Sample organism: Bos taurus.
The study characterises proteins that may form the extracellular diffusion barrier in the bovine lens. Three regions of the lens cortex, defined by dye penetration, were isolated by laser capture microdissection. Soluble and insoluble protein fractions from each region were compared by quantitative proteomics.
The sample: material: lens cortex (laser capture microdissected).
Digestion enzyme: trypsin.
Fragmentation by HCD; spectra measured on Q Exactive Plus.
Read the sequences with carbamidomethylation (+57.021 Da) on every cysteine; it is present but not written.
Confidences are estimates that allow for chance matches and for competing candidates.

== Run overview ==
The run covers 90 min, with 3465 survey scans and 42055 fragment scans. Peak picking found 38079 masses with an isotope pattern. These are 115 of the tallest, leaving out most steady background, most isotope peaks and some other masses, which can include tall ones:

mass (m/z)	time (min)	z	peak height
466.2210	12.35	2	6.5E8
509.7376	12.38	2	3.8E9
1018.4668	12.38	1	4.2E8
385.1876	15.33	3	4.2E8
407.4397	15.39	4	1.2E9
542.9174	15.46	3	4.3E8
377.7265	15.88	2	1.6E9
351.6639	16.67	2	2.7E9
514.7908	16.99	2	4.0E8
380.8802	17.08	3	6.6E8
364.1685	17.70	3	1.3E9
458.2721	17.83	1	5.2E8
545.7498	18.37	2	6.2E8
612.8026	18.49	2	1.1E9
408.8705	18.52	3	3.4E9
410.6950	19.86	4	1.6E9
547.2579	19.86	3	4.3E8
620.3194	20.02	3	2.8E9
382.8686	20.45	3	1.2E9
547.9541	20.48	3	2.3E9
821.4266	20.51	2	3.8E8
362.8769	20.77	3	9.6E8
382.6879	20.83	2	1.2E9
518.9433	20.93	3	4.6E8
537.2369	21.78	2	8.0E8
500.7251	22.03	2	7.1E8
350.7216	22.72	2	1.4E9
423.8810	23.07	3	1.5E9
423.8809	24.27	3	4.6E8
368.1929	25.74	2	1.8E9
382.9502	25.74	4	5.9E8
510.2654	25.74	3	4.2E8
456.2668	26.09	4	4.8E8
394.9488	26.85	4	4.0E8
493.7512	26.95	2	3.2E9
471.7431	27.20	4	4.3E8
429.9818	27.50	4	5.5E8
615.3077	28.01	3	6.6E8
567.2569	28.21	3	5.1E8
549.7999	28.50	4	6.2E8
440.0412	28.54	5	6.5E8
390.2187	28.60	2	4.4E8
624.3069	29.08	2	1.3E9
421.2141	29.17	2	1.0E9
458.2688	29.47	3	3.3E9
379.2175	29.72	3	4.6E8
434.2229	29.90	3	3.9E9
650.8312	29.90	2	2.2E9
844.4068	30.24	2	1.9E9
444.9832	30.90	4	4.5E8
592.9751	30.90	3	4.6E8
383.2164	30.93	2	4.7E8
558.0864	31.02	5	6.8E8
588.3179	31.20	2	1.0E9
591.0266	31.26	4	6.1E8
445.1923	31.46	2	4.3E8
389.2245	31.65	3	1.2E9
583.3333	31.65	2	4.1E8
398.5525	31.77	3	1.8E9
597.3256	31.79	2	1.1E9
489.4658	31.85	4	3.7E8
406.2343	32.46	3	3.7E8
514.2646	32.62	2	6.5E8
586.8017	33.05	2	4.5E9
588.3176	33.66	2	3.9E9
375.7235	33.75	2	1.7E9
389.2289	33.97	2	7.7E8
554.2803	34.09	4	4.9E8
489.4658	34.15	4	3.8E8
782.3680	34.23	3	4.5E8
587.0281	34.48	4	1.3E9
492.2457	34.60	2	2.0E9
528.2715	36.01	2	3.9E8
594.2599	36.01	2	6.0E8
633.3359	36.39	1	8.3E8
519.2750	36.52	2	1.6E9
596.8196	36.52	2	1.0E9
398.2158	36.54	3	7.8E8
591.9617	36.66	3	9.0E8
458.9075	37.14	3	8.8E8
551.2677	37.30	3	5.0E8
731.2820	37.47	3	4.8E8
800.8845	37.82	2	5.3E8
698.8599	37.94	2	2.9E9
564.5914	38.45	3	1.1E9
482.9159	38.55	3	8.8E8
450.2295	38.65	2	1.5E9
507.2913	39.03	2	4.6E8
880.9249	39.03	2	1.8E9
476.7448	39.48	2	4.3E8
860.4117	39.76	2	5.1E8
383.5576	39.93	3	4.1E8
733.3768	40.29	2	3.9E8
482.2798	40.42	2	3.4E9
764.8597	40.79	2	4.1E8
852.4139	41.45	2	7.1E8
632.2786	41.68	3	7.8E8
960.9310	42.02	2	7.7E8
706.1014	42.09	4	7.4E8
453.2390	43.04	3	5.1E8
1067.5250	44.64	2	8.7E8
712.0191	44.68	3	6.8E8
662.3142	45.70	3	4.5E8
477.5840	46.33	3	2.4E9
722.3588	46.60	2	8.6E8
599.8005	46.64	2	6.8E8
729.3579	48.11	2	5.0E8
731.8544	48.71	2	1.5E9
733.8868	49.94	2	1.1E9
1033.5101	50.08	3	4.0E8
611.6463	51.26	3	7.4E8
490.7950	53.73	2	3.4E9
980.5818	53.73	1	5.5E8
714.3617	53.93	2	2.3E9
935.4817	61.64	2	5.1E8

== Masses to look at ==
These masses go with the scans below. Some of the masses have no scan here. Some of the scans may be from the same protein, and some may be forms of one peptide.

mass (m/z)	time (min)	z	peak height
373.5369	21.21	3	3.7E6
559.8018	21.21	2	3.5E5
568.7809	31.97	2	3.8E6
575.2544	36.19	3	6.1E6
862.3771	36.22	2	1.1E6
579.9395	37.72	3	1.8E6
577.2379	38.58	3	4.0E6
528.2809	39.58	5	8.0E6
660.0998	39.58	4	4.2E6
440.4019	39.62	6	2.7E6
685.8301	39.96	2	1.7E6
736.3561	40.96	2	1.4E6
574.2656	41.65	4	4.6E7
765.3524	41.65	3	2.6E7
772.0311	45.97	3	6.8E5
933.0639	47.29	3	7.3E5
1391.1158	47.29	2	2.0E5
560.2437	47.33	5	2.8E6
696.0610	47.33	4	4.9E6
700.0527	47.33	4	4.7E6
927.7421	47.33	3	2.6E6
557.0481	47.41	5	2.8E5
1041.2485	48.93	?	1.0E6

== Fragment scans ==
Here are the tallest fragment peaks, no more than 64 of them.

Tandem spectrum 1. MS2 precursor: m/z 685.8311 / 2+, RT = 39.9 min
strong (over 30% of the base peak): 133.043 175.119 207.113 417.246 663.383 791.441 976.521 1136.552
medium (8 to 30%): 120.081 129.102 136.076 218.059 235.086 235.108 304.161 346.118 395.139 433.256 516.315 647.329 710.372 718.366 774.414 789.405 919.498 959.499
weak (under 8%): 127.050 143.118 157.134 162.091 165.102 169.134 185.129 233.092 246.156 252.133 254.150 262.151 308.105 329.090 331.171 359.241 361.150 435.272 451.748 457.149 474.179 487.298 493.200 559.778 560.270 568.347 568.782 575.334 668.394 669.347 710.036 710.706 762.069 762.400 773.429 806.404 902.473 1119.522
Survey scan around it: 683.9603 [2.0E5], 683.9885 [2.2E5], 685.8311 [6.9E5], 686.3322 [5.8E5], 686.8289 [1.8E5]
Candidate: SFCGQQFVLER (99%)
Source protein: Beta-crystallin A3 (CRYBA1, P11843)
Peaks accounted for: 175.119 is y1; 304.161 is y2; 417.246 is y3; 516.315 is y4; 663.383 is y5; 791.441 is y6; 919.498 is y7; 976.521 is y8; 1136.552 is y9; 568.782 is y9(2+); 235.108 is b2; 395.139 is b3; 773.429 is y6-H2O; 774.414 is y6-NH3; 902.473 is y7-NH3; 959.499 is y8-NH3; 1119.522 is y9-NH3; 559.778 is y9-H2O(2+); 560.270 is y9-NH3(2+); 207.113 is a2; 218.059 is internal CG; 308.105 is internal FC; 346.118 is internal CGQ; 474.179 is internal CGQQ; 120.081 is immonium F; 133.043 is immonium C(cam)

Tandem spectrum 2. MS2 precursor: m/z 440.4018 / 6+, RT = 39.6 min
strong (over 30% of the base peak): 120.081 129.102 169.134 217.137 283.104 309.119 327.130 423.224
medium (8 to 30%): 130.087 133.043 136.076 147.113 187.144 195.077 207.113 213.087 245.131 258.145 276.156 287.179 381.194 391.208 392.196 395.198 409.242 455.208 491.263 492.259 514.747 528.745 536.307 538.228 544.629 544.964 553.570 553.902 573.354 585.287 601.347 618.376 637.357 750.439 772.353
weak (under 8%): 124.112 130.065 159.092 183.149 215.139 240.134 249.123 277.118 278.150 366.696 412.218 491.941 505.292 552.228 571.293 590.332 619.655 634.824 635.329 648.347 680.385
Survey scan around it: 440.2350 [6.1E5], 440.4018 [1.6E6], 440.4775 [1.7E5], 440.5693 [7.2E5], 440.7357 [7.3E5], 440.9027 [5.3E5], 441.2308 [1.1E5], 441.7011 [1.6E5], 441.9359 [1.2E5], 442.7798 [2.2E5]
Candidate: LMSFRPICSANHKESKITIFEK with an M+1 precursor (98%)
Source protein: Beta-crystallin A3 (CRYBA1, P11843)
Peaks accounted for: 147.113 is y1; 276.156 is y2; 423.224 is y3; 536.307 is y4; 637.357 is y5; 750.439 is y6; 680.385 is y11(2+); 491.941 is y12(3+); 544.629 is y14(3+); 245.131 is b2; 635.329 is b5; 366.696 is b6(2+); 129.102 is y1-H2O; 130.087 is y1-NH3; 258.145 is y2-H2O; 217.137 is a2; 391.208 is internal SFR; 120.081 is immonium F; 133.043 is immonium C(cam); 544.964 is y14(3+)+i

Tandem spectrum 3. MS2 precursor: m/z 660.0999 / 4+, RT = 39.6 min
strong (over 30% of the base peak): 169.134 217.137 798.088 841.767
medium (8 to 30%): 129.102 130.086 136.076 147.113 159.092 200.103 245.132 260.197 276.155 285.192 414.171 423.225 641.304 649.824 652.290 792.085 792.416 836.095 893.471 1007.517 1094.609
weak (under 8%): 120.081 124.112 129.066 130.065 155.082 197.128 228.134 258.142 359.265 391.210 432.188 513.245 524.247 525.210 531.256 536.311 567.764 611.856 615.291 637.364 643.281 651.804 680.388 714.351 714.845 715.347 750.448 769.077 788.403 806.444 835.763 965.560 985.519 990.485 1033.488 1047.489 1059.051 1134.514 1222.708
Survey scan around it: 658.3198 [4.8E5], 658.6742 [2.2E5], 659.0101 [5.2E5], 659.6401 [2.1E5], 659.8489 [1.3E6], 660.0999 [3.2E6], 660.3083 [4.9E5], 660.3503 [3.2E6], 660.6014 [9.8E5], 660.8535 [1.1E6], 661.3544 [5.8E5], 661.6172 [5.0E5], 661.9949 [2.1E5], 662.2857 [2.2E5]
Candidate: LMSFRPICSANHKESKITIFEK with an M+1 precursor (98%)
Source protein: Beta-crystallin A3 (CRYBA1, P11843)
Peaks accounted for: 147.113 is y1; 276.155 is y2; 423.225 is y3; 536.311 is y4; 637.364 is y5; 750.448 is y6; 965.560 is y8; 1094.609 is y9; 1222.708 is y10; 611.856 is y10(2+); 680.388 is y11(2+); 769.077 is y19(3+); 798.088 is y20(3+); 841.767 is y21(3+); 245.132 is b2; 129.102 is y1-H2O; 130.086 is y1-NH3; 258.142 is y2-H2O; 217.137 is a2; 391.210 is internal SFR; 432.188 is internal ICSA; 120.081 is immonium F

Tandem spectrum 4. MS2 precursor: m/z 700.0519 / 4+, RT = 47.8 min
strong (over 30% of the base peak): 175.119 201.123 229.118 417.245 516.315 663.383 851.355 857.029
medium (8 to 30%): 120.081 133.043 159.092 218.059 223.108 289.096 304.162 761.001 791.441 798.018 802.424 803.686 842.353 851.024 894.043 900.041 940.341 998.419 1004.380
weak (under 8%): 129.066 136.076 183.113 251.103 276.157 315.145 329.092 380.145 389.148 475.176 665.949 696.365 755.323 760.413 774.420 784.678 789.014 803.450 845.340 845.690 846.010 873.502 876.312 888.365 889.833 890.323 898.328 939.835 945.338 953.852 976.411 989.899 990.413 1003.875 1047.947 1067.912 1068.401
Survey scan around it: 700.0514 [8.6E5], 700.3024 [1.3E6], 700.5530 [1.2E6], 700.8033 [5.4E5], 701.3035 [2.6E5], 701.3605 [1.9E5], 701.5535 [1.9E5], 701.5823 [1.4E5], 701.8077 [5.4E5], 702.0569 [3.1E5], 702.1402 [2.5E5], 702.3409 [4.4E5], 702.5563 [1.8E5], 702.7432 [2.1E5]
Against scan 1, this peptide measures about 1426.53 Da heavier. Recurring here: scan 1's y1, y2, y3, y4, y5 and y6.
Candidate: VECGAWVGYEHTSFCGQQFVLER, carrying a calcium ion in place of two protons (+37.947 Da) at an undetermined site (90%)
Source protein: Beta-crystallin A3 (CRYBA1, P11843)
Peaks accounted for: 175.119 is y1; 304.162 is y2; 417.245 is y3; 516.315 is y4; 663.383 is y5; 791.441 is y6; 998.419 is y16(2+); 665.949 is y16(3+); 1047.947 is y17(2+); 761.001 is y18(3+); 784.678 is y19(3+); 803.686 is y20(3+); 857.029 is y21(3+); 900.041 is y22(3+); 229.118 is b2; 389.148 is b3; 1003.875 is b17(2+); 1067.912 is b18(2+); 774.420 is y6-NH3; 989.899 is y16-NH3(2+); 201.123 is a2; 129.066 is internal GA; 218.059 is internal CG; 289.096 is internal CGA; 315.145 is internal GAW; 475.176 is internal CGAW; 120.081 is immonium F; 133.043 is immonium C(cam); 136.076 is immonium Y; 159.092 is immonium W; 1004.380 is b17(2+)+i

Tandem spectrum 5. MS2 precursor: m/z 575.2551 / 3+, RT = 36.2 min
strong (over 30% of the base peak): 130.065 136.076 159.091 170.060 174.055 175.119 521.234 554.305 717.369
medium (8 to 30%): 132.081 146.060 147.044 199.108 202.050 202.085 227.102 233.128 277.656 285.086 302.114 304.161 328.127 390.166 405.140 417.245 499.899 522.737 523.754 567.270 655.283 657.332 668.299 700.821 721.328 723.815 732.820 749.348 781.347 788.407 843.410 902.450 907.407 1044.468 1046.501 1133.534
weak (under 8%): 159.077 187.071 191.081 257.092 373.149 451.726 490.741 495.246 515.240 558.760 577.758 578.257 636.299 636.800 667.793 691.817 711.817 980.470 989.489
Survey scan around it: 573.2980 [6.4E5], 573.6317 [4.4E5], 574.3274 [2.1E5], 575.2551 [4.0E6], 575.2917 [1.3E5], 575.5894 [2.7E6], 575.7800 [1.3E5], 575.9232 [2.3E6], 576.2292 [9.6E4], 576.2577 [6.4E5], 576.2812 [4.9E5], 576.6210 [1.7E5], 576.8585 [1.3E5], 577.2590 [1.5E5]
Candidate: WDAW[Dioxidation]SGSNAYHIER (85%)
Source protein: Beta-crystallin A3 (CRYBA1, P11843)
Peaks accounted for: 175.119 is y1; 304.161 is y2; 417.245 is y3; 554.305 is y4; 277.656 is y4(2+); 717.369 is y5; 788.407 is y6; 902.450 is y7; 451.726 is y7(2+); 989.489 is y8; 495.246 is y8(2+); 1046.501 is y9; 523.754 is y9(2+); 1133.534 is y10; 567.270 is y10(2+); 711.817 is y12(2+); 302.114 is b2; 373.149 is b3; 515.240 is y9-NH3(2+); 558.760 is y10-NH3(2+); 667.793 is y11-NH3(2+); 159.077 is internal DA-CO; 187.071 is internal DA; 405.140 is internal DAW[Dioxidation]; 136.076 is immonium Y; 159.091 is immonium W

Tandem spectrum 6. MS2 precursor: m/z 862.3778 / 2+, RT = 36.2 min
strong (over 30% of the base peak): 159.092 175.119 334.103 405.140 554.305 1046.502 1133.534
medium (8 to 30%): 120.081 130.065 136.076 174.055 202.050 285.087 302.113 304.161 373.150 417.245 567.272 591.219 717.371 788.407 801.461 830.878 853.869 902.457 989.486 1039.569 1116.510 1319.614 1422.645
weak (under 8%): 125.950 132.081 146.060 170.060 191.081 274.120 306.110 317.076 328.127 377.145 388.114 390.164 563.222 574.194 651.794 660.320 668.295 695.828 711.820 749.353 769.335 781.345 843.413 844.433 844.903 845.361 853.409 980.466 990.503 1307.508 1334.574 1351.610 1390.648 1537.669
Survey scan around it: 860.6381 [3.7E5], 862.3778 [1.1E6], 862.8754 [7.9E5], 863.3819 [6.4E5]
Candidate: W[Dioxidation]DAWSGSNAYHIER (25%); or WDAW[Dioxidation]SGSNAYHIER (15%)
Source protein: Beta-crystallin A3 (CRYBA1, P11843), if the peptide is right
Peaks accounted for, taking the likeliest candidate: 175.119 is y1; 304.161 is y2; 417.245 is y3; 554.305 is y4; 717.371 is y5; 788.407 is y6; 989.486 is y8; 1046.502 is y9; 1133.534 is y10; 567.272 is y10(2+); 1319.614 is y11; 1390.648 is y12; 695.828 is y12(2+); 334.103 is b2; 405.140 is b3; 591.219 is b4; 1307.508 is b11; 1116.510 is y10-NH3; 651.794 is y11-NH3(2+); 191.081 is a1; 306.110 is a2; 377.145 is a3; 563.222 is a4; 853.869 is p-NH3(2+); 274.120 is internal WS; 373.150 is internal DAW; 136.076 is immonium Y; 159.092 is immonium W

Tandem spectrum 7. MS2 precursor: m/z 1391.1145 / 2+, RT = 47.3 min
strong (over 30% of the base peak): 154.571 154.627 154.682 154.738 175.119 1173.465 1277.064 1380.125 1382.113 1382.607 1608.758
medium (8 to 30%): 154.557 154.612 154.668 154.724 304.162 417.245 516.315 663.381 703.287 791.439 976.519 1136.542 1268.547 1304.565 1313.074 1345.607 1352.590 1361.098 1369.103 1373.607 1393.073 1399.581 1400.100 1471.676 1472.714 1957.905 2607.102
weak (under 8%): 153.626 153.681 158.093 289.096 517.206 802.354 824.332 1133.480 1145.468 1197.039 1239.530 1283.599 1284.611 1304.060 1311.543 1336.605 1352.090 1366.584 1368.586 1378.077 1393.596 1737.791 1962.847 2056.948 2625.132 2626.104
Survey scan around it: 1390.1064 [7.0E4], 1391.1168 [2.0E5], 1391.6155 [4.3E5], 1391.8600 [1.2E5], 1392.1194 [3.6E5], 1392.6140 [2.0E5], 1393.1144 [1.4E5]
Candidate: unknown

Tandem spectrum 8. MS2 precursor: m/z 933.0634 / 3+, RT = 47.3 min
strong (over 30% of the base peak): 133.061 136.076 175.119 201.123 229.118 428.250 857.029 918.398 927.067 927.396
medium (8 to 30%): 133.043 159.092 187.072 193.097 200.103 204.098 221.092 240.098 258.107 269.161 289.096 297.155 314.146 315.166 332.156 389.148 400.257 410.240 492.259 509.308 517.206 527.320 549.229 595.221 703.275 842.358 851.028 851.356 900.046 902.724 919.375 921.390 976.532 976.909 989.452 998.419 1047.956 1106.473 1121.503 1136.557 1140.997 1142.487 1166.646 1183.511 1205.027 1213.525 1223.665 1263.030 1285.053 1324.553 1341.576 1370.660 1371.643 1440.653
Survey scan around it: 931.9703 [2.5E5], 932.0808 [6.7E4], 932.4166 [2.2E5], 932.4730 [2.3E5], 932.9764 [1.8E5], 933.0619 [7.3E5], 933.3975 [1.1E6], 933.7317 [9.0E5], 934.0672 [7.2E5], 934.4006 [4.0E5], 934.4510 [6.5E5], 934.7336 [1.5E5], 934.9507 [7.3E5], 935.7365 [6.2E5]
Candidate: VECGAWVGYEHTSFCGQQFVLER plus a calcium ion in place of two protons (+37.947 Da), site not determined (40%)
Source protein: Beta-crystallin A3 (CRYBA1, P11843), if the peptide is right
Peaks accounted for: 175.119 is y1; 976.532 is y8; 1136.557 is y9; 1370.660 is y11; 998.419 is y16(2+); 1047.956 is y17(2+); 1140.997 is y18(2+); 1205.027 is y20(2+); 1285.053 is y21(2+); 857.029 is y21(3+); 900.046 is y22(3+); 229.118 is b2; 389.148 is b3; 517.206 is b5; 703.275 is b6; 201.123 is a2; 927.067 is p-H2O(3+); 927.396 is p-NH3(3+); 289.096 is internal CGA; 314.146 is internal GQQ; 133.043 is immonium C(cam); 136.076 is immonium Y; 159.092 is immonium W

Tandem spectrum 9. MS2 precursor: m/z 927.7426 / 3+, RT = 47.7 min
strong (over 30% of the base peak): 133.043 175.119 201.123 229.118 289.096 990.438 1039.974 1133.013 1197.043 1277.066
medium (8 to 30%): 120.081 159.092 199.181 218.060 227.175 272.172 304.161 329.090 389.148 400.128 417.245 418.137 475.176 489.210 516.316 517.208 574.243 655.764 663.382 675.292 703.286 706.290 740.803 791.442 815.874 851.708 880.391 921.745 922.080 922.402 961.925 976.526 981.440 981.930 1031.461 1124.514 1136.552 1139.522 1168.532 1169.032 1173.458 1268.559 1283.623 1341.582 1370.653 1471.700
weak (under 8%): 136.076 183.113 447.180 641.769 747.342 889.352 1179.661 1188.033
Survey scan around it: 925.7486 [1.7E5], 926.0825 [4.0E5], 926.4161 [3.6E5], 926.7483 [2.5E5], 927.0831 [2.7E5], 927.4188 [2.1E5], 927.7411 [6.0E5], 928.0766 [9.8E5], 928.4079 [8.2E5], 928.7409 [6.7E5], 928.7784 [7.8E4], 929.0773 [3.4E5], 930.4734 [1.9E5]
Against scan 4, this peptide measures about 15.97 Da lighter. Recurring here: scan 4's b2, b3, y1, y2, y3, y4, y5 and y6. Moved by the same mass, divided by the ion's charge: that scan's y16(2+) to 990.438, y17(2+) to 1039.974, y21(3+) to 851.708.
Candidate: VECGAWVGYEHTSFCGQQFVLER + a sodium ion in place of a proton (+21.982 Da) (site open) (90%)
Source protein: Beta-crystallin A3 (CRYBA1, P11843)
Peaks accounted for: 175.119 is y1; 304.161 is y2; 417.245 is y3; 516.316 is y4; 663.382 is y5; 791.442 is y6; 976.526 is y8; 1136.552 is y9; 1283.623 is y10; 1370.653 is y11; 1471.700 is y12; 880.391 is y14(2+); 961.925 is y15(2+); 990.438 is y16(2+); 1039.974 is y17(2+); 1133.013 is y18(2+); 1168.532 is y19(2+); 1197.043 is y20(2+); 1277.066 is y21(2+); 851.708 is y21(3+); 1341.582 is y22(2+); 229.118 is b2; 389.148 is b3; 517.208 is b5; 703.286 is b6; 1173.458 is b10; 655.764 is b11(2+); 706.290 is b12(2+); 981.440 is y16-H2O(2+); 981.930 is y16-NH3(2+); 1031.461 is y17-NH3(2+); 1188.033 is y20-H2O(2+); 740.803 is b13-H2O(2+); 201.123 is a2; 489.210 is a5; 675.292 is a6; 921.745 is p-H2O(3+); 218.060 is internal CG; 289.096 is internal CGA; 418.137 is internal ECGA; 475.176 is internal CGAW; 120.081 is immonium F; 133.043 is immonium C(cam); 136.076 is immonium Y; 159.092 is immonium W; 922.080 is p-H2O(3+)+i; 1169.032 is y19(2+)+i

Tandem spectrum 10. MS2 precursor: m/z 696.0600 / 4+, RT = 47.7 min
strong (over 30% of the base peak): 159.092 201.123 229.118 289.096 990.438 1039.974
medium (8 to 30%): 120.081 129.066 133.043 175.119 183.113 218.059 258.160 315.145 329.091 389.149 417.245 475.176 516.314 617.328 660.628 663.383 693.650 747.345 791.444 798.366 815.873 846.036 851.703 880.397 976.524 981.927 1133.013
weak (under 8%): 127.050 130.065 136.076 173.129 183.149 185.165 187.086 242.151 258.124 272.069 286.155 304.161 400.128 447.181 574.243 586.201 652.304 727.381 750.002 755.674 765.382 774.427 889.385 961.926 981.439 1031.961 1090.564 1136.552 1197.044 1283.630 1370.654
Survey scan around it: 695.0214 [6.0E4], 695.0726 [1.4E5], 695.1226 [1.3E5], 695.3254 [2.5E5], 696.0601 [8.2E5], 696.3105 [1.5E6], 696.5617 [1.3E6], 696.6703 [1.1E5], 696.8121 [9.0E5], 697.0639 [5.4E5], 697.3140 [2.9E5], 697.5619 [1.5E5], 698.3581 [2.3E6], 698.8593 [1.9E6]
The same neutral mass and time as scan 9, whose y11, y14(2+), y15(2+), y16(2+), y17(2+), y18(2+), y20(2+) and y21(3+) are here too. So it is probably the same peptide, though this scan can't settle it alone.
Candidate: unidentified

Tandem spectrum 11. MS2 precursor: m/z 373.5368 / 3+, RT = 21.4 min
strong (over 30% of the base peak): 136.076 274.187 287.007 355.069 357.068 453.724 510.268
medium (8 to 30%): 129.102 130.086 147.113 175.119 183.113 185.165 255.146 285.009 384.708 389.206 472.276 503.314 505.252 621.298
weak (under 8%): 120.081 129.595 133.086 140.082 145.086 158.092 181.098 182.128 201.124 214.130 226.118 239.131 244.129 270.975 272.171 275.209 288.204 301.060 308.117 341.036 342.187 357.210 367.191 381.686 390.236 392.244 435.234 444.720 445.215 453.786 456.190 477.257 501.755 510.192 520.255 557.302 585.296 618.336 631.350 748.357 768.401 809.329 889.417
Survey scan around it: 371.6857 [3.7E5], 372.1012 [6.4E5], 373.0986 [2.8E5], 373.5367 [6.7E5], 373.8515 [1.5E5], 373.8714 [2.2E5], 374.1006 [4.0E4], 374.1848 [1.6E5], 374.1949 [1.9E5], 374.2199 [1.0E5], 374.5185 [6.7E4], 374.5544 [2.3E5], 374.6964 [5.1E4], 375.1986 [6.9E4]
Candidate: VLERGEYPR (99%)
Source protein: Beta-crystallin A3 (CRYBA1, P11843)
Peaks accounted for: 175.119 is y1; 272.171 is y2; 435.234 is y3; 621.298 is y5; 389.206 is y6(2+); 453.724 is y7(2+); 510.268 is y8(2+); 158.092 is y1-NH3; 255.146 is y2-NH3; 889.417 is y7-NH3; 444.720 is y7-H2O(2+); 445.215 is y7-NH3(2+); 501.755 is y8-NH3(2+); 185.165 is a2; 136.076 is immonium Y

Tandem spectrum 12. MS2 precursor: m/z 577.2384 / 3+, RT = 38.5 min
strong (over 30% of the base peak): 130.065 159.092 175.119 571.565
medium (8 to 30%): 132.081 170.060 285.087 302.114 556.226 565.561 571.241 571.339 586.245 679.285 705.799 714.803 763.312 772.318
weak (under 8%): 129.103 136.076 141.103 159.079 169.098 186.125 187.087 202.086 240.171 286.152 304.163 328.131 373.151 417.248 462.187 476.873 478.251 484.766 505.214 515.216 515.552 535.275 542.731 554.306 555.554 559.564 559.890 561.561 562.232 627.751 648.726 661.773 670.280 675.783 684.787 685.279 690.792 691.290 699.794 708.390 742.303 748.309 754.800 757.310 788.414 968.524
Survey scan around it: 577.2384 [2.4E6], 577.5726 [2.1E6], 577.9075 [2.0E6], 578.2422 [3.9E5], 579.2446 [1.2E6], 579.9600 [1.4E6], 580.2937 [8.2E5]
Candidate: no reliable match

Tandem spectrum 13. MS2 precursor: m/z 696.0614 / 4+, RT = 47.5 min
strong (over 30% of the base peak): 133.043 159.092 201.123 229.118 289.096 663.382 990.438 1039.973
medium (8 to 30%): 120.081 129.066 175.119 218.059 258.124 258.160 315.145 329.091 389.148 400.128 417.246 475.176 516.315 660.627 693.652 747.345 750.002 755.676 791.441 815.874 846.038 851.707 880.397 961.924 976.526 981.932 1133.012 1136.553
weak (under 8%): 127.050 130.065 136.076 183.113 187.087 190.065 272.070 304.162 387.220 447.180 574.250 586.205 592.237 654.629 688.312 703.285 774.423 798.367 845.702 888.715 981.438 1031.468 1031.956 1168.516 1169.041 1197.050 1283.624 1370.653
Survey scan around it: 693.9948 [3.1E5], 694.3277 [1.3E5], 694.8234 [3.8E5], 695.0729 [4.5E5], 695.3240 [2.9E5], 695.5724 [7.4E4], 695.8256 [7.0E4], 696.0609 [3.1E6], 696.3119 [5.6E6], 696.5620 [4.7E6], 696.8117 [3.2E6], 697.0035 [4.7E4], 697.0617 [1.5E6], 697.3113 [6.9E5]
The same neutral mass and time as scan 9, whose y14(2+), y15(2+), y16(2+), y17(2+), y18(2+), y19(2+), y20(2+) and y21(3+) are here too. So it is probably the same peptide, though this scan can't settle it alone.
Candidate: unidentified

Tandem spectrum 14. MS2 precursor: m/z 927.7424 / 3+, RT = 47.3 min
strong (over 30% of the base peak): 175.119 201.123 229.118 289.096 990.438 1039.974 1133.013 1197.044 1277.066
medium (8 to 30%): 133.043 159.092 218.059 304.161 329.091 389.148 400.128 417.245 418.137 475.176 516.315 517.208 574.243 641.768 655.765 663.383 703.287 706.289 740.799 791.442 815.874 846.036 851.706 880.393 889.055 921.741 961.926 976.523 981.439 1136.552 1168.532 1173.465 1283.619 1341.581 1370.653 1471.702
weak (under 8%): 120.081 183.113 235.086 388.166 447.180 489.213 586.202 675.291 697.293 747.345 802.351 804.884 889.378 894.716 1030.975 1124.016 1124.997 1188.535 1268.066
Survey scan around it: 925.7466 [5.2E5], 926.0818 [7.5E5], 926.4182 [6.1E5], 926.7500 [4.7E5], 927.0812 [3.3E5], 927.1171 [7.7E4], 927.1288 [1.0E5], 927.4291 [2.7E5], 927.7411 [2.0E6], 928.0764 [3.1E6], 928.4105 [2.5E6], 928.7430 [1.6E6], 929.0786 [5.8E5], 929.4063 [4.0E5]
Same precursor as scan 9 and at about the same time. The peaks in common include that scan's y16(2+), y17(2+), y18(2+), y19(2+), y20(2+), y21(2+), y21(3+) and y22(2+).
Candidate: VECGAWVGYEHTSFCGQQFVLER, carrying a sodium ion in place of a proton (+21.982 Da) at an undetermined site (90%)
Source protein: Beta-crystallin A3 (CRYBA1, P11843)
Peaks accounted for: 175.119 is y1; 304.161 is y2; 417.245 is y3; 516.315 is y4; 663.383 is y5; 791.442 is y6; 976.523 is y8; 1136.552 is y9; 1283.619 is y10; 1370.653 is y11; 1471.702 is y12; 804.884 is y13(2+); 880.393 is y14(2+); 961.926 is y15(2+); 990.438 is y16(2+); 1039.974 is y17(2+); 1133.013 is y18(2+); 1168.532 is y19(2+); 1197.044 is y20(2+); 1277.066 is y21(2+); 851.706 is y21(3+); 1341.581 is y22(2+); 894.716 is y22(3+); 229.118 is b2; 389.148 is b3; 517.208 is b5; 703.287 is b6; 802.351 is b7; 1173.465 is b10; 655.765 is b11(2+); 706.289 is b12(2+); 981.439 is y16-H2O(2+); 1030.975 is y17-H2O(2+); 1124.016 is y18-H2O(2+); 1188.535 is y20-NH3(2+); 740.799 is b13-H2O(2+); 201.123 is a2; 489.213 is a5; 675.291 is a6; 921.741 is p-H2O(3+); 218.059 is internal CG; 289.096 is internal CGA; 418.137 is internal ECGA; 475.176 is internal CGAW; 120.081 is immonium F; 133.043 is immonium C(cam); 159.092 is immonium W

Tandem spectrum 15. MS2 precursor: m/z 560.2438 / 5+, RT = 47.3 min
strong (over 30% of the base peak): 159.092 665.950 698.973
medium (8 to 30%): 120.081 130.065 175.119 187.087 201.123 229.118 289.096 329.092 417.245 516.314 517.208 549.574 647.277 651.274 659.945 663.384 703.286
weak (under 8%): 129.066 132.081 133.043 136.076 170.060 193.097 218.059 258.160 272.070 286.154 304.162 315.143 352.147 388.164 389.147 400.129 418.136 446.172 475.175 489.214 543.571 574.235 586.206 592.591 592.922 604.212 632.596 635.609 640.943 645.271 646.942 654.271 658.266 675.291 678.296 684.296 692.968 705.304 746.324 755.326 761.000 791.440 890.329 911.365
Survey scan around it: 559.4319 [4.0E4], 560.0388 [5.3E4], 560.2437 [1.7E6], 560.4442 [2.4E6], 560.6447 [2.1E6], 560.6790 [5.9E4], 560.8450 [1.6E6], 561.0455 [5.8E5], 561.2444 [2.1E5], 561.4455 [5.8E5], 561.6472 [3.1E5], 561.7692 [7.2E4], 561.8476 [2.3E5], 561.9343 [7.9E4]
Candidate: no peptide assigned

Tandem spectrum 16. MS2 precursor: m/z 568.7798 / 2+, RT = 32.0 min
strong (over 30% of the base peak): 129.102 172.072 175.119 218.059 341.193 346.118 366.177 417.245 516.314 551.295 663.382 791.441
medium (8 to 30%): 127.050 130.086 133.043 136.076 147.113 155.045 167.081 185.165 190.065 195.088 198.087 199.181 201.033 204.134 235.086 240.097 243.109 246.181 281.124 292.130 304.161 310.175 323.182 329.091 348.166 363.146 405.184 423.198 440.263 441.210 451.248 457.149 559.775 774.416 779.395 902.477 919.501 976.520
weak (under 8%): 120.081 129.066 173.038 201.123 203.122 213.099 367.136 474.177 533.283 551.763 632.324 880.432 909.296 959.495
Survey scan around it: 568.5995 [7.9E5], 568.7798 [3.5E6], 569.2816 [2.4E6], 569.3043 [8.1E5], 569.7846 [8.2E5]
Compared with scan 1, the neutral mass is about 234.10 Da lighter. Recurring here: that scan's y1, y2, y3, y4, y5, y6, y7 and y8.
Candidate: CGQQFVLER (99%)
Source protein: Beta-crystallin A3 (CRYBA1, P11843)
Peaks accounted for: 175.119 is y1; 304.161 is y2; 417.245 is y3; 516.314 is y4; 663.382 is y5; 791.441 is y6; 919.501 is y7; 976.520 is y8; 218.059 is b2; 346.118 is b3; 474.177 is b4; 774.416 is y6-NH3; 902.477 is y7-NH3; 451.248 is y7-H2O(2+); 959.495 is y8-NH3; 329.091 is b3-NH3; 457.149 is b4-NH3; 133.043 is a1; 190.065 is a2; 559.775 is p-H2O(2+); 120.081 is immonium F

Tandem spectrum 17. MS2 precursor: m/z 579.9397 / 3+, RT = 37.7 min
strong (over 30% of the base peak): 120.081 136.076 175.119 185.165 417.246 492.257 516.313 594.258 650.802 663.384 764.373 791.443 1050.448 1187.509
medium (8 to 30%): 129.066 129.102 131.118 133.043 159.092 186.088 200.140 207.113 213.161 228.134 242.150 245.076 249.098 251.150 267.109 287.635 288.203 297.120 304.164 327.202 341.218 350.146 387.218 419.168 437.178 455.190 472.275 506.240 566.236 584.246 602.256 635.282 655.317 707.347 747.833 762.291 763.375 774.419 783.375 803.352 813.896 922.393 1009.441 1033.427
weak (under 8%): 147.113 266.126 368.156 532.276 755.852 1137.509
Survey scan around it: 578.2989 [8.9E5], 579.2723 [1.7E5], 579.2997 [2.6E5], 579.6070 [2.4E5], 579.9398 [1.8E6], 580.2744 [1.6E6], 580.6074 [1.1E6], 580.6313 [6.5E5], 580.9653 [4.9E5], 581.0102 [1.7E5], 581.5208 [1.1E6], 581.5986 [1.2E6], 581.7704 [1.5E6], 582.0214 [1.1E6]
Compared with scan 1, the neutral mass is about 367.15 Da heavier. Recurring here: that scan's y1, y2, y3, y4, y5 and y6. Moved by the same mass: scan 1's b2 to 602.256 (b5 here), b3 to 762.291 (b6 here).
Candidate: EHTSFCGQQFVLER (99%)
Source protein: Beta-crystallin A3 (CRYBA1, P11843)
Peaks accounted for: 175.119 is y1; 304.164 is y2; 417.246 is y3; 516.313 is y4; 663.384 is y5; 791.443 is y6; 267.109 is b2; 368.156 is b3; 455.190 is b4; 602.256 is b5; 762.291 is b6; 774.419 is y6-NH3; 387.218 is y6-H2O(2+); 249.098 is b2-H2O; 350.146 is b3-H2O; 437.178 is b4-H2O; 584.246 is b5-H2O; 120.081 is immonium F; 133.043 is immonium C(cam)

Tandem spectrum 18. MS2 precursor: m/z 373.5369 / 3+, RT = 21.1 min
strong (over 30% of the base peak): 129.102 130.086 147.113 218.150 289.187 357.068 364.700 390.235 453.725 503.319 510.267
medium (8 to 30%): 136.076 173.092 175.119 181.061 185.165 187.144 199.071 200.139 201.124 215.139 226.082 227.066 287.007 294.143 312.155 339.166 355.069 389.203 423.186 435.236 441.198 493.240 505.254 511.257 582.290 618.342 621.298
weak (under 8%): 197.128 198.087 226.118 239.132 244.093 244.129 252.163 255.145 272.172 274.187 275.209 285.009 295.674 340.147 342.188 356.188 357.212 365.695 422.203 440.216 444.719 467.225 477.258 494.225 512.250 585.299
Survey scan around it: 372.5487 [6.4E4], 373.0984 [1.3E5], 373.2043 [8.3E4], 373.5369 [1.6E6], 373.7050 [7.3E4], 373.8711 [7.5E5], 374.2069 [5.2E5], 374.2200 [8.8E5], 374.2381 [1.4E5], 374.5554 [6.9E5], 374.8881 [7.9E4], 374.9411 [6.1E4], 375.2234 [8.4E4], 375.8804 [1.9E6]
The same precursor as scan 11 and at about the same time. Recurring here: scan 11's y1, y2, y3, y5, y6(2+), y7(2+) and y8(2+).
Candidate: VLERGEYPR (99%)
Source protein: Beta-crystallin A3 (CRYBA1, P11843)
Peaks accounted for: 175.119 is y1; 272.172 is y2; 435.236 is y3; 621.298 is y5; 389.203 is y6(2+); 453.725 is y7(2+); 510.267 is y8(2+); 255.145 is y2-NH3; 444.719 is y7-H2O(2+); 185.165 is a2; 136.076 is immonium Y

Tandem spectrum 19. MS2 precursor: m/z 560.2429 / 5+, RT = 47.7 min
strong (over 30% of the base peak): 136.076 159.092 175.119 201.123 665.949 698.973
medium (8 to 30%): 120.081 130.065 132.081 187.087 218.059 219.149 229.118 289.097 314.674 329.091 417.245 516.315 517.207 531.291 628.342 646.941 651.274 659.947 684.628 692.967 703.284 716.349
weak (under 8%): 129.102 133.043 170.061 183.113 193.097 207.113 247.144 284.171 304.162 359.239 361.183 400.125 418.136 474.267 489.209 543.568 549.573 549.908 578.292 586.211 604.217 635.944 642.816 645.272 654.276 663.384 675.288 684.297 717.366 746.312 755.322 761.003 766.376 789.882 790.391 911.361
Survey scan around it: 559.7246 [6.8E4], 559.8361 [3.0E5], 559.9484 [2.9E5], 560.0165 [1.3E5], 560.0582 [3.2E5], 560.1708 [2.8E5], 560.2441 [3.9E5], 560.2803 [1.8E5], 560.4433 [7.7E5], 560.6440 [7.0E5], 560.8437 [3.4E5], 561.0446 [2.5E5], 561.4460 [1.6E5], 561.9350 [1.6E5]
The same neutral mass and time as scan 4, whose b2, y2, y3, y4, y5, y16(3+) and y18(3+) recur. So it is probably the same peptide, though this scan can't settle it alone.
Candidate: no reliable match

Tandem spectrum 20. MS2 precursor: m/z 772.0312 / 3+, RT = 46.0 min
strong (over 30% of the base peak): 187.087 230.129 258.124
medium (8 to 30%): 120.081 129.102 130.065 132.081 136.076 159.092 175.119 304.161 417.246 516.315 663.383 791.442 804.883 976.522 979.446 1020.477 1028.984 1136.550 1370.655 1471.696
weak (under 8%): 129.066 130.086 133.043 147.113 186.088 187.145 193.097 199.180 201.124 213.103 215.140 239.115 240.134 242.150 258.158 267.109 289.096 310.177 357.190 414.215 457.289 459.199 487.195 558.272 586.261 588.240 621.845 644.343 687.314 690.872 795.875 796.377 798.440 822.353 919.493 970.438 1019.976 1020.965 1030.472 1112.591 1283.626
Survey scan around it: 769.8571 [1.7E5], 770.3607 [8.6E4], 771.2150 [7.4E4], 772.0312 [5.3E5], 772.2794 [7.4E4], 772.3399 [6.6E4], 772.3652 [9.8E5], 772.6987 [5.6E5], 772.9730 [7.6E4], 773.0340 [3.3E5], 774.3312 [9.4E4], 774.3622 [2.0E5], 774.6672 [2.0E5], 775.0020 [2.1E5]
Against scan 17, the neutral mass is about 576.27 Da heavier. Shared peaks include that scan's y1, y2, y3, y4, y5 and y6.
Candidate: AWVGYEHTSFCGQQFVLER (99%)
Source protein: Beta-crystallin A3 (CRYBA1, P11843)
Peaks accounted for: 175.119 is y1; 304.161 is y2; 417.246 is y3; 516.315 is y4; 663.383 is y5; 791.442 is y6; 919.493 is y7; 976.522 is y8; 1136.550 is y9; 1283.626 is y10; 1370.655 is y11; 1471.696 is y12; 804.883 is y13(2+); 979.446 is y16(2+); 1028.984 is y17(2+); 258.124 is b2; 357.190 is b3; 414.215 is b4; 795.875 is y13-H2O(2+); 796.377 is y13-NH3(2+); 970.438 is y16-H2O(2+); 1019.976 is y17-H2O(2+); 1020.477 is y17-NH3(2+); 230.129 is a2; 186.088 is internal GQ; 239.115 is internal HT; 267.109 is internal EH; 487.195 is internal GYEH; 120.081 is immonium F; 133.043 is immonium C(cam); 136.076 is immonium Y; 159.092 is immonium W

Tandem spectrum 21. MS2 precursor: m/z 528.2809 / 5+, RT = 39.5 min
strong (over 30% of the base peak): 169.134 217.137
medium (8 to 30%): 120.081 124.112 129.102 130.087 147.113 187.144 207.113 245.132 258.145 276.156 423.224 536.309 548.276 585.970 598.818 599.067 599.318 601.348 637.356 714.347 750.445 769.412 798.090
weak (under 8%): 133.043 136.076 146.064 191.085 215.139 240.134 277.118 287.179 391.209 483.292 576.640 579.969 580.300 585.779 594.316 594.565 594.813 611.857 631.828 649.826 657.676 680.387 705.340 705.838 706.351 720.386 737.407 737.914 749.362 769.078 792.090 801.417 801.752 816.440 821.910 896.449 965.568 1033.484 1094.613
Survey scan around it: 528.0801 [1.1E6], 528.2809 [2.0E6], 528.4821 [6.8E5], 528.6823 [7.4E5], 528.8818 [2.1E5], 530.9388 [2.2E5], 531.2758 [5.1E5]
Candidate: LMSFRPICSANHKESKITIFEK with an M+1 precursor (99%)
Source protein: Beta-crystallin A3 (CRYBA1, P11843)
Peaks accounted for: 147.113 is y1; 276.156 is y2; 423.224 is y3; 536.309 is y4; 637.356 is y5; 750.445 is y6; 965.568 is y8; 483.292 is y8(2+); 1094.613 is y9; 611.857 is y10(2+); 680.387 is y11(2+); 737.407 is y12(2+); 816.440 is y14(2+); 896.449 is y15(2+); 769.078 is y19(3+); 798.090 is y20(3+); 245.132 is b2; 129.102 is y1-H2O; 130.087 is y1-NH3; 258.145 is y2-H2O; 217.137 is a2; 391.209 is internal SFR; 120.081 is immonium F; 133.043 is immonium C(cam); 737.914 is y12(2+)+i; 769.412 is y19(3+)+i

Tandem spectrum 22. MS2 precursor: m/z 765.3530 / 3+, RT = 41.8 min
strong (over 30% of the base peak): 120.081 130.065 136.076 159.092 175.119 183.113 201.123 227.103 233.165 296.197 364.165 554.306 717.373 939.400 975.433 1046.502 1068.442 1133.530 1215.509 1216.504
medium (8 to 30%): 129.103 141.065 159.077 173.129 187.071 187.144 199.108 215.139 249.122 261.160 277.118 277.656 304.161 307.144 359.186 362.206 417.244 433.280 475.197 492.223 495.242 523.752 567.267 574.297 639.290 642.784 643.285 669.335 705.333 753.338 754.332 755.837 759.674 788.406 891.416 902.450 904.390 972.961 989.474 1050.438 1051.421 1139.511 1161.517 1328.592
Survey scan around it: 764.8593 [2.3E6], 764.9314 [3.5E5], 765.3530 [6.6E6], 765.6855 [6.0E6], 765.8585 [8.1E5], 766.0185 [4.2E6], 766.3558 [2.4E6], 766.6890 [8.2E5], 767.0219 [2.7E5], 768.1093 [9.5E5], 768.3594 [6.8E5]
Compared with scan 5, this peptide measures about 570.29 Da heavier. Shared peaks include that scan's y6, y7, y8, y8(2+), y9, y9(2+), y10 and y10(2+).
Candidate: GEYPRWDAWSGSNAYHIER (99%)
Source protein: Beta-crystallin A3 (CRYBA1, P11843)
Peaks accounted for: 175.119 is y1; 304.161 is y2; 417.244 is y3; 554.306 is y4; 277.656 is y4(2+); 717.373 is y5; 359.186 is y5(2+); 788.406 is y6; 902.450 is y7; 989.474 is y8; 495.242 is y8(2+); 1046.502 is y9; 523.752 is y9(2+); 1133.530 is y10; 567.267 is y10(2+); 753.338 is y13(2+); 972.961 is y16(2+); 187.071 is b2; 904.390 is b7; 975.433 is b8; 1161.517 is b9; 939.400 is b16(2+); 159.077 is a2; 759.674 is p-NH3(3+); 136.076 is immonium Y; 159.092 is immonium W
Probable second peptide in the scan: VTLFEGENFQGCK, 2+, precursor 764.86. Ions: 201.123 is b2; 307.144 is y2; 364.165 is y3; 492.223 is y4; 639.290 is y5; 1068.442 is y9; 1215.509 is y10; 1328.592 is y11

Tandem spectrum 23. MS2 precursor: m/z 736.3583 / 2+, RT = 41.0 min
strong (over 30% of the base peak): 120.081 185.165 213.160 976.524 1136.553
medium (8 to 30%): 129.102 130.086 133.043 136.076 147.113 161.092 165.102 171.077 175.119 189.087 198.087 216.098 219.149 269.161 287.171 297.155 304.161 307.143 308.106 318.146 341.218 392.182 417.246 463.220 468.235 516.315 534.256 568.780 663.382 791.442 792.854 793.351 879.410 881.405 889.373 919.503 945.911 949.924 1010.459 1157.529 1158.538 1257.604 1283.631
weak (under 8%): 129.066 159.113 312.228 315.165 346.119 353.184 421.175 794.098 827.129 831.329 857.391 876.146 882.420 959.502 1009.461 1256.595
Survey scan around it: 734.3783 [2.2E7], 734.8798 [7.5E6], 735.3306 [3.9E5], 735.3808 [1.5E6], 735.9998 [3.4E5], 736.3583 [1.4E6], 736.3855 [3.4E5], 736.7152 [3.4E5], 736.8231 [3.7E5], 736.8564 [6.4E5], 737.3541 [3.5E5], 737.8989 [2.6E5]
Relative to scan 1, this peptide measures about 101.05 Da heavier. Shared peaks include that scan's y3, y4, y5, y6, y7, y8, y9 and y9(2+).
Candidate: TSFCGQQFVLER (90%)
Source protein: Beta-crystallin A3 (CRYBA1, P11843)
Peaks accounted for: 175.119 is y1; 304.161 is y2; 417.246 is y3; 516.315 is y4; 663.382 is y5; 791.442 is y6; 919.503 is y7; 976.524 is y8; 1136.553 is y9; 568.780 is y9(2+); 1283.631 is y10; 189.087 is b2; 959.502 is y8-NH3; 171.077 is b2-H2O; 318.146 is b3-H2O; 161.092 is a2; 185.165 is internal VL-CO; 213.160 is internal VL; 308.106 is internal FC; 346.119 is internal CGQ; 120.081 is immonium F; 133.043 is immonium C(cam)

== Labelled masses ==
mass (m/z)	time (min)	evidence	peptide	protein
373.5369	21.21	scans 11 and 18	VLERGEYPR	CRYBA1
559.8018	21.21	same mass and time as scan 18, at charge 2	VLERGEYPR	CRYBA1
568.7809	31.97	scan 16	CGQQFVLER	CRYBA1
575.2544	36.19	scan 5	WDAW[Dioxidation]SGSNAYHIER	CRYBA1
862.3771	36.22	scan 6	W[Dioxidation]DAWSGSNAYHIER (only a guess)	CRYBA1, if the peptide is right
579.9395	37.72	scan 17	EHTSFCGQQFVLER	CRYBA1
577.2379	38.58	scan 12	no label	-
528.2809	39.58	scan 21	LMSFRPICSANHKESKITIFEK with an M+1 precursor	CRYBA1
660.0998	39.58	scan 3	LMSFRPICSANHKESKITIFEK with an M+1 precursor	CRYBA1
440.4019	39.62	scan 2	LMSFRPICSANHKESKITIFEK with an M+1 precursor	CRYBA1
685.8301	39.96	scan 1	SFCGQQFVLER	CRYBA1
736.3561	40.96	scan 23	TSFCGQQFVLER	CRYBA1
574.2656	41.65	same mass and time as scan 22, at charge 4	GEYPRWDAWSGSNAYHIER	CRYBA1
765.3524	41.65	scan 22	GEYPRWDAWSGSNAYHIER	CRYBA1
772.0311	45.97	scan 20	AWVGYEHTSFCGQQFVLER	CRYBA1
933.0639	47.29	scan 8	VECGAWVGYEHTSFCGQQFVLER plus a calcium ion in place of two protons (+37.947 Da), site not determined (only a guess)	CRYBA1, if the peptide is right
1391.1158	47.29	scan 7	no label	-
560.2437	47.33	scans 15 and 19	no label	-
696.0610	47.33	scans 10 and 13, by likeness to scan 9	VECGAWVGYEHTSFCGQQFVLER, carrying a sodium ion in place of a proton (+21.982 Da) at an undetermined site	CRYBA1
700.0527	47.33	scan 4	VECGAWVGYEHTSFCGQQFVLER + a calcium ion in place of two protons (+37.947 Da) (site open)	CRYBA1
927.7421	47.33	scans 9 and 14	VECGAWVGYEHTSFCGQQFVLER + a sodium ion in place of a proton (+21.982 Da) (site open)	CRYBA1
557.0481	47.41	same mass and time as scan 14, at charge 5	VECGAWVGYEHTSFCGQQFVLER with a sodium ion in place of a proton (+21.982 Da); the site is not settled	CRYBA1
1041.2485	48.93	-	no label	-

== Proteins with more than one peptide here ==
- Scans 1, 2, 3, 4, 5, 9, 11, 14, 16, 17, 18, 20, 21, 22 and 23: 10 peptides of Beta-crystallin A3 (CRYBA1, P11843). These scans cover residues 68-131 of its 215 residues. Scans 6 and 8 may belong here too.